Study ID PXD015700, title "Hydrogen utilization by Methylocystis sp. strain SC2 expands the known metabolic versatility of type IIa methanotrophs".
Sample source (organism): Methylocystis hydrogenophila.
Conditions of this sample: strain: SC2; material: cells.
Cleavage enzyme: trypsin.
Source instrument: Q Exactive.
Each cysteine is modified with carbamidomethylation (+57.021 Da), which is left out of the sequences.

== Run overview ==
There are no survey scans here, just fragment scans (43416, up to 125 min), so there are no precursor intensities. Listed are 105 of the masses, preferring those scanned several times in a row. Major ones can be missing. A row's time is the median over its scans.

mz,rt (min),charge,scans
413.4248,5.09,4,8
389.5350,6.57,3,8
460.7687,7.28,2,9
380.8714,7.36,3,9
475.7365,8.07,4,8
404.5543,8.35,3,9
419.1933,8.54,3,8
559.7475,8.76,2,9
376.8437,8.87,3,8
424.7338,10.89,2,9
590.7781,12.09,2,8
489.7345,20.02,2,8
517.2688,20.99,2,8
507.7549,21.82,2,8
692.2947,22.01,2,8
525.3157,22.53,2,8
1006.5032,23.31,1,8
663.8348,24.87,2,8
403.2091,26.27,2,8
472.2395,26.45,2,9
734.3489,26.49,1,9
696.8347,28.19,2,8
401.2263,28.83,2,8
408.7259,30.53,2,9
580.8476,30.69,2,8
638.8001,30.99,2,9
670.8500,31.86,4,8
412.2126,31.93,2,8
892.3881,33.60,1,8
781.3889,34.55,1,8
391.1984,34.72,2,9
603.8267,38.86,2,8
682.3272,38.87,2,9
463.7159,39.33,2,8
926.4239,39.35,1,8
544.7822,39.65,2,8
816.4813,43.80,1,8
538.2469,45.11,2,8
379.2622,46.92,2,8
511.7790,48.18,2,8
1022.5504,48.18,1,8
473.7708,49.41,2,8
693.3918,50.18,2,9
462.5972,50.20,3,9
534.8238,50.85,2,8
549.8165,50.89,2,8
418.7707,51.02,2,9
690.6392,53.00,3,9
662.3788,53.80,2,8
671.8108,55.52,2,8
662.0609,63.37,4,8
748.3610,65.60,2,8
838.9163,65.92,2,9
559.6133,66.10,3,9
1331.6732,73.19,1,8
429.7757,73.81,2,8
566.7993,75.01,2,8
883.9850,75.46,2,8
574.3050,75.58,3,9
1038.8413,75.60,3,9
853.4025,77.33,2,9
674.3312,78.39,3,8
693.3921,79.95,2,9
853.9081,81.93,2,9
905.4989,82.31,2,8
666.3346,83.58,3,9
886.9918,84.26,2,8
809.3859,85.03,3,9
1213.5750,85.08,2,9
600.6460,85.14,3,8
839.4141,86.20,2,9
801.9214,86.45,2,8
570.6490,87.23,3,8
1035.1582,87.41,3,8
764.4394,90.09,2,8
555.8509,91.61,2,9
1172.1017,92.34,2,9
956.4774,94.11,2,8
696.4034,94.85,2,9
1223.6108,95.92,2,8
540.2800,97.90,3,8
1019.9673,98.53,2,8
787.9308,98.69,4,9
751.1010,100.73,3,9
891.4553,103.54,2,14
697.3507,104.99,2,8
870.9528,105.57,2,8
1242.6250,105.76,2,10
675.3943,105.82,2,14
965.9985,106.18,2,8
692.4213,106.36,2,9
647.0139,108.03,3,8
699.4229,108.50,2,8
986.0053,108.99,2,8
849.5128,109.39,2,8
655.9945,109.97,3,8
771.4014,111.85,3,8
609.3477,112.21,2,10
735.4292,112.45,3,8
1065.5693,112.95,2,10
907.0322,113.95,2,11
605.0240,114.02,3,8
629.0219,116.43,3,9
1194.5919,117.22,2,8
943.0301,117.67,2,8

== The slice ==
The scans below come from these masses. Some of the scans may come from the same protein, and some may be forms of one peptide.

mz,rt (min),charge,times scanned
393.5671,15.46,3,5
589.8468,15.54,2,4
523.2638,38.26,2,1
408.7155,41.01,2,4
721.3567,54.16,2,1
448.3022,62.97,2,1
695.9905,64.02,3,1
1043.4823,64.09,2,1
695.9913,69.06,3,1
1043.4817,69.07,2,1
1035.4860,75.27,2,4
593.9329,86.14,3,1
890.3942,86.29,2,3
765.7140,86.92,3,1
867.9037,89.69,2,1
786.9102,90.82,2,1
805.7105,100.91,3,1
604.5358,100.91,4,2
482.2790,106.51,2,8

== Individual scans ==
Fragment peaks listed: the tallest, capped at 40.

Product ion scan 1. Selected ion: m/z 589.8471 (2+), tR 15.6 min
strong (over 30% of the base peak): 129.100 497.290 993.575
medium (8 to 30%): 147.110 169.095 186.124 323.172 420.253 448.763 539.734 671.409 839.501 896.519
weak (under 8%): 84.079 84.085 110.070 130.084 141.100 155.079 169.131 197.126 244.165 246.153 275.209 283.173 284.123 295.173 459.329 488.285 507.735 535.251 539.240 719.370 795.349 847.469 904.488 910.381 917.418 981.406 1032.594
Call: GKPGPAPDALKK
Estimated confidence: 99%
What each peak is:
ion	m/z
y10(2+)	497.290
y10	993.575
b2	186.124
y8(2+)	420.253
y9	896.519
y6	671.409
y1	147.110
y8	839.501
b2-17	169.095
y9(2+)	448.763
b4-17	323.172
immonium K-17	84.079
b10	904.488
y4	459.329
y10-18(2+)	488.285
y1-17	130.084
int. APD	284.123
y2	275.209
int. PGPAPD	535.251
b11	1032.594
b3	283.173

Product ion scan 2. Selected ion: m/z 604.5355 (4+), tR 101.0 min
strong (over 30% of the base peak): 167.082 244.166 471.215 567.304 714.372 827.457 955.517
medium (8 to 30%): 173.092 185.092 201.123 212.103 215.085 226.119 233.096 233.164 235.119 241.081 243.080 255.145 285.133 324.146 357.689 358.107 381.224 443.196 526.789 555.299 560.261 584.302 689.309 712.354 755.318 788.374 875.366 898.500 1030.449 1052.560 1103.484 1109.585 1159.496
Call: EMDLFHFQEEGPGAIFWHPK
Estimated confidence: 90%
What each peak is:
ion	m/z
y5	714.372
y2	244.166
int. FWH	471.215
y6	827.457
y4	567.304
y8	955.517
y3	381.224
int. WH	324.146
y9(2+)	526.789
b3-18	358.107
b2-18	243.080
a2	233.096
b8-18	1030.449
int. FH	285.133
y7	898.500
y10(2+)	555.299
y5(2+)	357.689
int. GPG	212.103
int. PGA	226.119
int. IFWH	584.302
b9-18	1159.496
b6-18	755.318
y10	1109.585
int. HP	235.119
int. FHFQ	560.261
y9	1052.560

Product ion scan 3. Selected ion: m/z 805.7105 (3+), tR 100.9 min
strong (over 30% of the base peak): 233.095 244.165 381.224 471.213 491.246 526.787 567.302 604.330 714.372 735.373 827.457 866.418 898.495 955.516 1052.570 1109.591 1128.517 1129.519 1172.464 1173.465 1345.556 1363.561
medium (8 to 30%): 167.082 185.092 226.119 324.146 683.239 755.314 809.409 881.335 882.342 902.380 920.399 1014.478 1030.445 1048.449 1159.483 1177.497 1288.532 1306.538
Same neutral mass as scan 2, in a different charge state and at about the same time. Shared peaks include that scan's y4, y5, y6, y7, y8, y9, y9(2+) and y10.
Call: EMDLFHFQEEGPGAIFWHPK
Estimated confidence: 99%
What each peak is:
ion	m/z
y5	714.372
y6	827.457
y2	244.165
y8	955.516
y9(2+)	526.787
y3	381.224
int. FWH	471.213
y9	1052.570
b11	1363.561
y4	567.302
y10	1109.591
b11-18	1345.556
a2	233.095
y7	898.495
b8-18	1030.445
b10	1306.538
b9-18	1159.483
int. WH	324.146
b9	1177.497
b6-18	755.314
int. PGA	226.119
b10-18	1288.532
b7	920.399
b8	1048.449
b7-18	902.380
Likely interfering peptide: TPHDEWDYAGINFMMLSEQK/3 at m/z 804.69, with y4 491.246, y5 604.330, y6 735.373, b10 1172.464

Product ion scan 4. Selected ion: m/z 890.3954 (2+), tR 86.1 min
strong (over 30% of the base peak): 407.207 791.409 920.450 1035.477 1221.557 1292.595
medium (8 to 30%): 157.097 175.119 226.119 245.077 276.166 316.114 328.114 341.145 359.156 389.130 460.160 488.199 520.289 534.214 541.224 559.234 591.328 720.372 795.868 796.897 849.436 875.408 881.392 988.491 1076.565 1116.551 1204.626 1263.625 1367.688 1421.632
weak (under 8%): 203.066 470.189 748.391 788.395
Call: VGSDEAWDEAEAIMTR
Estimated confidence: 99%
What each peak is:
ion	m/z
y10	1221.557
y9	1035.477
y11	1292.595
y8	920.450
y3	407.207
y7	791.409
y5	591.328
y6	720.372
y1	175.119
y4	520.289
int. DEA	316.114
b3-18	226.119
b4	359.156
b6	559.234
y12	1421.632
int. DE	245.077
int. GSDE	389.130
y2	276.166
b4-18	341.145
precursor-18(2+)	881.392
b2	157.097
b5	488.199
b6-18	541.224
b5-18	470.189
int. SD	203.066

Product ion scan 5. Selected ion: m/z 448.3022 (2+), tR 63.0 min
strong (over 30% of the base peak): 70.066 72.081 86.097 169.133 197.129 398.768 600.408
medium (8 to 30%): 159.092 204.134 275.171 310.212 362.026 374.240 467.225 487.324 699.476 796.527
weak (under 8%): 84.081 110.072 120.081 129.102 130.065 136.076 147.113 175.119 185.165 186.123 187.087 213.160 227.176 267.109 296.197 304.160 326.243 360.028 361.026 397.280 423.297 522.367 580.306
Call: VPVLLVAGK
Estimated confidence: 99%
What each peak is:
ion	m/z
y8(2+)	398.768
immonium P	70.066
a2	169.133
immonium V	72.081
y6	600.408
b2	197.129
immonium L/I	86.097
y7	699.476
y3	275.171
y5	487.324
y8	796.527
y4	374.240
int. PVL	310.212
y2	204.134
y1-18	129.102
y1	147.113
int. VLL	326.243
int. PVLL	423.297
immonium K-17	84.081
int. VL	213.160
b5	522.367
y2-18	186.123
b3	296.197
int. VL-28	185.165
int. LL	227.176
int. LLVA	397.280

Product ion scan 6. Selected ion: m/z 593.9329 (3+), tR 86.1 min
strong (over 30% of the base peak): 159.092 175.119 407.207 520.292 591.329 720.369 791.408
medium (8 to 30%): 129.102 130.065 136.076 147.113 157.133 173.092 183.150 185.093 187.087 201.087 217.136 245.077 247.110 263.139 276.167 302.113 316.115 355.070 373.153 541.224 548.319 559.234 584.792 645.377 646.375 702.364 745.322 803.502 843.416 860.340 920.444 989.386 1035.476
Same neutral mass as scan 4, at another charge and at about the same time. The peaks in common include scan 4's y2, y3, y4, y5, y6, y7, y8 and y9.
Call: VGSDEAWDEAEAIMTR
Estimated confidence: 99%
What each peak is:
ion	m/z
y5	591.329
y3	407.207
y6	720.369
y4	520.292
immonium W	159.092
y7	791.408
y1	175.119
int. EA	201.087
int. DE	245.077
b8	860.340
y2	276.167
y8	920.444
b6	559.234
int. EA-28	173.092
b9	989.386
y6-18	702.364
y9	1035.476
b7	745.322
a2	129.102
int. WD	302.113
int. DEA	316.115
b6-18	541.224
int. AWD	373.153

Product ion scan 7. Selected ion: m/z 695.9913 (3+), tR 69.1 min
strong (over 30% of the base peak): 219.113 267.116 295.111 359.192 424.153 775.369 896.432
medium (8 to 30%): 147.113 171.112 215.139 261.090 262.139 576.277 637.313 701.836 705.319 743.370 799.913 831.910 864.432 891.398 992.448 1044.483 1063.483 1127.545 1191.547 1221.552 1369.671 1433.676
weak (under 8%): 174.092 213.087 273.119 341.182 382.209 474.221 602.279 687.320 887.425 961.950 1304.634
Call: YMEIFEANRPM[Oxidation]LTDPDK
Estimated confidence: 99%
What each peak is:
ion	m/z
y3	359.192
a2	267.116
y13(2+)	775.369
y15(2+)	896.432
b2	295.111
b3	424.153
y15-64(2+)	864.432
y14(2+)	831.910
y13-64(2+)	743.370
y1	147.113
y12(2+)	701.836
y14-64(2+)	799.913
int. ME	261.090
y11(2+)	637.313
y2	262.139
int. LT	215.139
y3-18	341.182
y16(2+)	961.950
int. DP	213.087
y15-18(2+)	887.425
y4	474.221
Likely interfering peptide: GLGTATWEGDAWK/2 at m/z 696.33, with b2 171.112, y5 576.277, y6 705.319, y7 891.398, y8 992.448, y9 1063.483, y11 1221.552

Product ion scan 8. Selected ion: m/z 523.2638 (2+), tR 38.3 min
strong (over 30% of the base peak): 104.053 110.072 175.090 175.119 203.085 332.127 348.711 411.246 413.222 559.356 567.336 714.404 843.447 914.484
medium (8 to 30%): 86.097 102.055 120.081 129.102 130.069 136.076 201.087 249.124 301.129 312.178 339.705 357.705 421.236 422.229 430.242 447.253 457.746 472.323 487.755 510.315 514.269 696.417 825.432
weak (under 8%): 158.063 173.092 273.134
Call: MAEFGVVHR
Estimated confidence: 99%
What each peak is:
ion	m/z
y6	714.404
y5	567.336
a2	175.090
b2	203.085
immonium M	104.053
y7	843.447
b3	332.127
y8	914.484
immonium H	110.072
y1	175.119
y3	411.246
y7-18(2+)	413.222
y2	312.178
int. AE	201.087
immonium F	120.081
y6(2+)	357.705
immonium E	102.055
y4	510.315
y7(2+)	422.229
y7-18	825.432
y8(2+)	457.746
int. AE-28	173.092

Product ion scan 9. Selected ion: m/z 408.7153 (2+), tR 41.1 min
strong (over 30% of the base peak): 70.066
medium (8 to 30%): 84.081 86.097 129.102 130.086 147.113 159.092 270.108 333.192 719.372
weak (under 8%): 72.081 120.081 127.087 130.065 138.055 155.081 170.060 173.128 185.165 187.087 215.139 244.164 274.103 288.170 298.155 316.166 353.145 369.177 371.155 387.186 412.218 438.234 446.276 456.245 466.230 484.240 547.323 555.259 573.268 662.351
Call: PGDTLWK
Estimated confidence: 99%
What each peak is:
ion	m/z
immonium P	70.066
y1	147.113
immonium W	159.092
y6	719.372
immonium L/I	86.097
y2	333.192
y1-18	129.102
y1-17	130.086
b3	270.108
immonium K-17	84.081
b2	155.081
a2	127.087
b4	371.155
y4	547.323
b5-18	466.230
a5	456.245
b5	484.240
b4-18	353.145
y5	662.351
int. GDTL	387.186
int. GDT	274.103
y2-17	316.166
y3	446.276
int. TL	215.139

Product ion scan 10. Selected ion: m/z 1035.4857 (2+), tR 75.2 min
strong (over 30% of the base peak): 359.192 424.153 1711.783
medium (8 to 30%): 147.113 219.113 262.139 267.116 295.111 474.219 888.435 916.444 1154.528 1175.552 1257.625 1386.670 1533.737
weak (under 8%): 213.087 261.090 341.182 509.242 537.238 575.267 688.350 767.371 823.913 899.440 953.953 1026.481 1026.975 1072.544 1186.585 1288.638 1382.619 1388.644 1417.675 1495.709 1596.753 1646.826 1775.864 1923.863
Against scan 7, the neutral mass is about 16.00 Da lighter. Recurring here: that scan's b2, b3, y1, y2, y3 and y4. Shifted by that mass, divided by the ion's charge: scan 7's y13(2+) to 767.371, y14(2+) to 823.913, y15(2+) to 888.435, y16(2+) to 953.953.
Call: YMEIFEANRPMLTDPDK
Estimated confidence: 99%
What each peak is:
ion	m/z
y3	359.192
b14	1711.783
b3	424.153
a2	267.116
b2	295.111
y13	1533.737
y1	147.113
y2	262.139
y11	1257.625
y8	916.444
y4	474.219
y12	1386.670
b9	1154.528
y15(2+)	888.435
y5	575.267
y14(2+)	823.913
int. DP	213.087
y3-18	341.182
b13	1596.753
precursor-17(2+)	1026.975
b12	1495.709
b4	537.238
y10	1186.585
y13(2+)	767.371
b16	1923.863
y14	1646.826
precursor-18(2+)	1026.481
y16(2+)	953.953
y15	1775.864
a4	509.242
int. ME	261.090
y6	688.350
b11	1382.619
y9	1072.544

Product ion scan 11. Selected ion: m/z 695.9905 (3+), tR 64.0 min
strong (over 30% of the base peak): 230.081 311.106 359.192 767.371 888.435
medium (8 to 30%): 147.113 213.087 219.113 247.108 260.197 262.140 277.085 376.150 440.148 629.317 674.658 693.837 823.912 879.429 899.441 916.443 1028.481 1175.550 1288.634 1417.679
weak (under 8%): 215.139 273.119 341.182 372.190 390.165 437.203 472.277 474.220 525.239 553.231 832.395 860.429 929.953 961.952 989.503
Same precursor as scan 7, but 5 min earlier. A modification may sit on another residue here, which would move the fragments between the two sites. The peaks in common include scan 7's y1, y2, y3, y4 and y16(2+).
Call: YM[Oxidation]EIFEANRPMLTDPDK
Estimated confidence: 99%
What each peak is:
ion	m/z
y3	359.192
y15(2+)	888.435
y13(2+)	767.371
b2	311.106
b3	440.148
y14(2+)	823.912
b2-64	247.108
y1	147.113
int. DP	213.087
y12(2+)	693.837
y2	262.140
y11(2+)	629.317
y8	916.443
b3-64	376.150
y15-18(2+)	879.429
int. M[Oxidation]E	277.085
precursor-64(3+)	674.658
y3-18	341.182
y16-64(2+)	929.953
y16(2+)	961.952
a4	525.239
y4	474.220
int. LT	215.139
b4	553.231

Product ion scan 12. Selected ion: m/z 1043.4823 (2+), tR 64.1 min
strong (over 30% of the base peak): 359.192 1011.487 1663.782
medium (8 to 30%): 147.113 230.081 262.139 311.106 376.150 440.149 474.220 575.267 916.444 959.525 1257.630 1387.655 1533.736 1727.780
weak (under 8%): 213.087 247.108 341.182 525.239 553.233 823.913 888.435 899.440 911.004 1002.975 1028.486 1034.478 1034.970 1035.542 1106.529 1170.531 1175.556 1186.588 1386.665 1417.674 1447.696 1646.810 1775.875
Same neutral mass as scan 11, in a different charge state and at about the same time. Shared peaks include scan 11's b4, y1, y2, y3, y4, y8, y14(2+) and y15(2+).
Call: YM[Oxidation]EIFEANRPMLTDPDK
Estimated confidence: 99%
What each peak is:
ion	m/z
y3	359.192
precursor-64(2+)	1011.487
b14-64	1663.782
b14	1727.780
b3	440.149
y13	1533.736
y1	147.113
b2	311.106
y4	474.220
y8	916.444
y11	1257.630
y2	262.139
b3-64	376.150
y5	575.267
y12	1386.665
precursor-17(2+)	1034.970
int. DP	213.087
y3-18	341.182
y10	1186.588
b4	553.233
b9-64	1106.529
y14(2+)	823.913
y14	1646.810
y15(2+)	888.435
b2-64	247.108
y15	1775.875
b9	1170.531
b12-64	1447.696
a4	525.239
precursor-18(2+)	1034.478

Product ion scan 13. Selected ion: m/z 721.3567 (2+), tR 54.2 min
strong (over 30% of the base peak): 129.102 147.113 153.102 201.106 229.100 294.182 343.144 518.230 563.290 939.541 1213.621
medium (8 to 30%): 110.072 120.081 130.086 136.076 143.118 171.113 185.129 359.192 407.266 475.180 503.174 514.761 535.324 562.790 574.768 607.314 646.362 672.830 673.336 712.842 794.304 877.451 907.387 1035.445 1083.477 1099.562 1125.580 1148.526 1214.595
Call: PMNCPGHIQIFK
Estimated confidence: 99%
What each peak is:
ion	m/z
y8	939.541
a2	201.106
y1	147.113
b9(2+)	518.230
y1-18	129.102
y2	294.182
b2	229.100
b3	343.144
y10	1213.621
immonium F	120.081
b9	1035.445
y1-17	130.086
y10(2+)	607.314
y9	1099.562
immonium H	110.072
b4	503.174
b10(2+)	574.768
y4	535.324
y11(2+) 13C	673.336
a4	475.180
y3	407.266
y11(2+)	672.830
precursor-17(2+)	712.842
b8	907.387
b10	1148.526
b7	794.304

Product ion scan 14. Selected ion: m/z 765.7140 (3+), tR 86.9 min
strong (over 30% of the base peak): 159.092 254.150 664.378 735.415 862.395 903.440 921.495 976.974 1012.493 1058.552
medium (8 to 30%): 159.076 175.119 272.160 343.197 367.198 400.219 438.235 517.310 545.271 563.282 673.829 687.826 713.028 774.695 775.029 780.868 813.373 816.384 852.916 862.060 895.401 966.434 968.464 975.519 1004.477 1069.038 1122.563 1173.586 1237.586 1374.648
Call: no peptide assigned

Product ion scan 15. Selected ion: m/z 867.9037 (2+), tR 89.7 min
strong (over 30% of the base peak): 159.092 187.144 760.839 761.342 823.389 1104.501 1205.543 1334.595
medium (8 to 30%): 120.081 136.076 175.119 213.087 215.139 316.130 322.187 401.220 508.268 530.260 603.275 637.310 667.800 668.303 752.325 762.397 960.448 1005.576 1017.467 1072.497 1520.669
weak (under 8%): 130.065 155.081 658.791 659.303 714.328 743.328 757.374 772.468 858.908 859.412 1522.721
Call: no confident match

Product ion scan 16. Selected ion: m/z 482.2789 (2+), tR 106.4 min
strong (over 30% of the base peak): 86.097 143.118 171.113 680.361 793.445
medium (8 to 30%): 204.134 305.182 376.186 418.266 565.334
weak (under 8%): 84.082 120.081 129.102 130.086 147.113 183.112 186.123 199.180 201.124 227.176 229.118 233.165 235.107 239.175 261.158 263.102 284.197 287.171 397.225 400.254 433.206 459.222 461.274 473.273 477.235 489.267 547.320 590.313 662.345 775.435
Call: GLLDFLTGK
Estimated confidence: 99%
What each peak is:
ion	m/z
a2	143.118
immonium L/I	86.097
y6	680.361
y7	793.445
b2	171.113
y3	305.182
y5	565.334
y2	204.134
y4	418.266
int. LDF	376.186
int. LD	229.118
immonium F	120.081
y1-18	129.102
y4-17(2+)	201.124
int. DF	263.102
b3	284.197
int. DFLT	477.235
precursor-18(2+)	473.273
y1	147.113
int. LL-28	199.180
y3-18	287.171
y7-18	775.435
y2-18	186.123
immonium K-17	84.082
y6-18	662.345
int. LLDF	489.267
y4-18	400.254
y7(2+)	397.225
int. FL-28	233.165
y5-18	547.320
int. DF-28	235.107
int. LL	227.176
int. FL	261.158
y1-17	130.086

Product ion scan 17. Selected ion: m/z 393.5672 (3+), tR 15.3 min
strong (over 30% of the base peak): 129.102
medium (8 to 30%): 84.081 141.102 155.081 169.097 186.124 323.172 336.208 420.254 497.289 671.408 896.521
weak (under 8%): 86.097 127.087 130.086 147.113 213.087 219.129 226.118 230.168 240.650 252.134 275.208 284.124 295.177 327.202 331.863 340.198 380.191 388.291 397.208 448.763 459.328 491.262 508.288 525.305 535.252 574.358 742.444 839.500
Same neutral mass as scan 1, in a different charge state and at about the same time. The peaks in common include that scan's y2, y4, y6, y8, y8(2+), y9, y9(2+) and y10(2+).
Call: GKPGPAPDALKK
Estimated confidence: 99%
What each peak is:
ion	m/z
y1-18	129.102
y6	671.408
b2	186.124
y10(2+)	497.289
b4-17	323.172
immonium K-17	84.081
y6(2+)	336.208
int. PG	155.081
y9	896.521
y8(2+)	420.254
b2-17	169.097
y4	459.328
y5	574.358
y10(3+)	331.863
y9(2+)	448.763
y1	147.113
b4	340.198
y2	275.208
y8	839.500
int. APD	284.124
int. PG-28	127.087
y7	742.444
y1-17	130.086
int. PDAL	397.208
int. GPA	226.118
b6	508.288
b5(2+)	219.129
y4(2+)	230.168
int. PGPAPD	535.252
int. PGP	252.134
y3	388.291
int. PD	213.087
immonium L/I	86.097
int. PDALK	525.305
b6-17	491.262
y6-18(2+)	327.202

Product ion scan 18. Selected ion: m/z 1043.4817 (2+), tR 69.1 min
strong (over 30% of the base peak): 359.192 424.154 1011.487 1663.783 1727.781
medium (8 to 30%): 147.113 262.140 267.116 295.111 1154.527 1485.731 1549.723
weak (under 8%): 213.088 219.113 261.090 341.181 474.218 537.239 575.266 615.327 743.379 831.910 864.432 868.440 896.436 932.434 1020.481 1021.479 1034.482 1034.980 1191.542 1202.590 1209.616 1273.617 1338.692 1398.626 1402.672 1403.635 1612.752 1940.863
The same neutral mass as scan 11, at another charge, but 5 min later. A modification may sit on another residue here, which would move the fragments between the two sites. The peaks in common include scan 11's y1, y2, y3 and y4.
Call: YMEIFEANRPM[Oxidation]LTDPDK
Estimated confidence: 99%
What each peak is:
ion	m/z
y3	359.192
precursor-64(2+)	1011.487
b14	1727.781
b3	424.154
b14-64	1663.783
b2	295.111
a2	267.116
y1	147.113
b9	1154.527
y2	262.140
y13	1549.723
y13-64	1485.731
b4	537.239
y4	474.218
y3-18	341.181
precursor-17(2+)	1034.980
int. DP	213.088
y14(2+)	831.910
y11	1273.617
y12	1402.672
y5	575.266
y8-64	868.440
y15(2+)	896.436
y11-64	1209.616
precursor-18(2+)	1034.482
y8	932.434
int. ME	261.090
y15-64(2+)	864.432
b11	1398.626
y10	1202.590
b13	1612.752

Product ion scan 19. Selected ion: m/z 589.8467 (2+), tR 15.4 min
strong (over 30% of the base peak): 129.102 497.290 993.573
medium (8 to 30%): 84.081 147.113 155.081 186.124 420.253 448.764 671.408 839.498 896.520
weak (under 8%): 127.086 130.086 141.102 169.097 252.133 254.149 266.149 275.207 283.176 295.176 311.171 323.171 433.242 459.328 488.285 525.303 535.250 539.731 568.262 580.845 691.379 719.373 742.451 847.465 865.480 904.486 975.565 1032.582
Same precursor as scan 1 and at about the same time. Recurring here: that scan's y4, y6, y8, y8(2+), y9, y9(2+), y10 and y10(2+).
Call: GKPGPAPDALKK
Estimated confidence: 99%
What each peak is:
ion	m/z
y10(2+)	497.290
y1-18	129.102
y10	993.573
y8(2+)	420.253
b2	186.124
y9	896.520
y6	671.408
y8	839.498
y1	147.113
immonium K-17	84.081
y9(2+)	448.764
int. PG	155.081
b2-17	169.097
b4-17	323.171
b10	904.486
y4	459.328
y2	275.207
y1-17	130.086
int. PGPAPD	535.250
y10-18(2+)	488.285
b11	1032.582
b3	283.176
precursor-18(2+)	580.845
y7	742.451
b3-17	266.149
int. PG-28	127.086
y10-18	975.565
int. PGP	252.133
int. PDALK	525.303

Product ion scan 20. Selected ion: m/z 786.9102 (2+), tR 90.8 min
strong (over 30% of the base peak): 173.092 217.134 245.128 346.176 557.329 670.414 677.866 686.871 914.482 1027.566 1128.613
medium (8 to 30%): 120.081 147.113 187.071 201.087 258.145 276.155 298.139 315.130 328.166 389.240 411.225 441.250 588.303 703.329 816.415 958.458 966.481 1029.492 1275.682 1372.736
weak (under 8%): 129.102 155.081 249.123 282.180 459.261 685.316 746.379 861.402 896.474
Call: AEPFTLEDLPAIEK
Estimated confidence: 99%
What each peak is:
ion	m/z
y10	1128.613
int. PF-28	217.134
y12(2+)	686.871
y5	557.329
y8	914.482
int. PF	245.128
y9	1027.566
int. PFT	346.176
y12-18(2+)	677.866
y6	670.414
a2	173.092
y11	1275.682
int. PFT-18	328.166
y2	276.155
b2	201.087
y12	1372.736
y2-18	258.145
int. PFTLED	703.329
immonium F	120.081
y1	147.113
int. PFTLE	588.303
b3	298.139
y3	389.240
int. PAIE	411.225
y1-18	129.102
int. PFTL	459.261
y8-18	896.474
int. FT	249.123
int. LPA	282.180
Likely interfering peptide: ADQIFLDLEDAVAPDDKEQAR/3 at m/z 787.05, with b2 187.071, b3 315.130, y6 746.379, y7 861.402, y8 958.458, y9 1029.492

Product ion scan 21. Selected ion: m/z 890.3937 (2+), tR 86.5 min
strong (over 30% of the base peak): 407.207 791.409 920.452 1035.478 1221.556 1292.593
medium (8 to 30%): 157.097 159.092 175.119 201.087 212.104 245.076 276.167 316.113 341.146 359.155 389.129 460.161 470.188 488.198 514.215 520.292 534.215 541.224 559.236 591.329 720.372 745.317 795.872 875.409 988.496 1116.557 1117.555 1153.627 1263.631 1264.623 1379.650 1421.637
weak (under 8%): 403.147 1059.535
Same precursor as scan 4 and at about the same time. Shared peaks include scan 4's y5, y6, y7, y8, y9, y10, y11 and y12.
Call: VGSDEAWDEAEAIMTR
Estimated confidence: 99%
What each peak is:
ion	m/z
y10	1221.556
y9	1035.478
y11	1292.593
y8	920.452
y3	407.207
y7	791.409
y5	591.329
y1	175.119
y6	720.372
y12	1421.637
immonium W	159.092
y4	520.292
b4	359.155
b6	559.236
int. DEA	316.113
b4-18	341.146
int. GSDE	389.129
b7	745.317
int. DE	245.076
b6-18	541.224
b5-18	470.188
b5	488.198
y2	276.167
b2	157.097
int. EA	201.087
int. SDEA	403.147

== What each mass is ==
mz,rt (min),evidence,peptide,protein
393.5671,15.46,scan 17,GKPGPAPDALKK,LysM peptidoglycan-binding domain-containing protein (A0A3G8M4T8)
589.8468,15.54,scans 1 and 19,GKPGPAPDALKK,LysM peptidoglycan-binding domain-containing protein (A0A3G8M4T8)
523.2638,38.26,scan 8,MAEFGVVHR,thrS
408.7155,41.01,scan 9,PGDTLWK,LysM peptidoglycan-binding domain-containing protein (A0A3G8M4T8)
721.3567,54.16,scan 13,PMNCPGHIQIFK,thrS
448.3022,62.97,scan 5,VPVLLVAGK,thrS
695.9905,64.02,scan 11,YM[Oxidation]EIFEANRPMLTDPDK,LysM peptidoglycan-binding domain-containing protein (A0A3G8M4T8)
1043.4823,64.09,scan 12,YM[Oxidation]EIFEANRPMLTDPDK,LysM peptidoglycan-binding domain-containing protein (A0A3G8M4T8)
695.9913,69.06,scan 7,YMEIFEANRPM[Oxidation]LTDPDK,LysM peptidoglycan-binding domain-containing protein (A0A3G8M4T8)
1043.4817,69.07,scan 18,YMEIFEANRPM[Oxidation]LTDPDK,LysM peptidoglycan-binding domain-containing protein (A0A3G8M4T8)
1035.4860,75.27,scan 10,YMEIFEANRPMLTDPDK,LysM peptidoglycan-binding domain-containing protein (A0A3G8M4T8)
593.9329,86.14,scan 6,VGSDEAWDEAEAIMTR,thrS
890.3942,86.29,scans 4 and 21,VGSDEAWDEAEAIMTR,thrS
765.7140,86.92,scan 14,unknown,-
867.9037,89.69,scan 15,unknown,-
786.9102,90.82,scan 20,AEPFTLEDLPAIEK,thrS
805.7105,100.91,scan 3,EMDLFHFQEEGPGAIFWHPK,thrS
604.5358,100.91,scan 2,EMDLFHFQEEGPGAIFWHPK,thrS
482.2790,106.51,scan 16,GLLDFLTGK,LysM peptidoglycan-binding domain-containing protein (A0A3G8M4T8)

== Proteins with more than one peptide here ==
- Scans 1, 7, 9, 10, 11, 12, 16, 17, 18 and 19: 4 peptides of LysM peptidoglycan-binding domain-containing protein (EHO51_08315, A0A3G8M4T8, Methylocystis rosea). These scans cover residues 2-22, 47-53 and 67-83 of its 114 residues.
- Scans 2, 3, 4, 5, 6, 8, 13, 20 and 21: 6 peptides of Threonine--tRNA ligase (thrS, A0ABX6EMX5, Methylocystis rosea). These scans cover residues 109-122, 250-269, 336-347, 360-368, 433-448 and 601-609 of its 650 residues.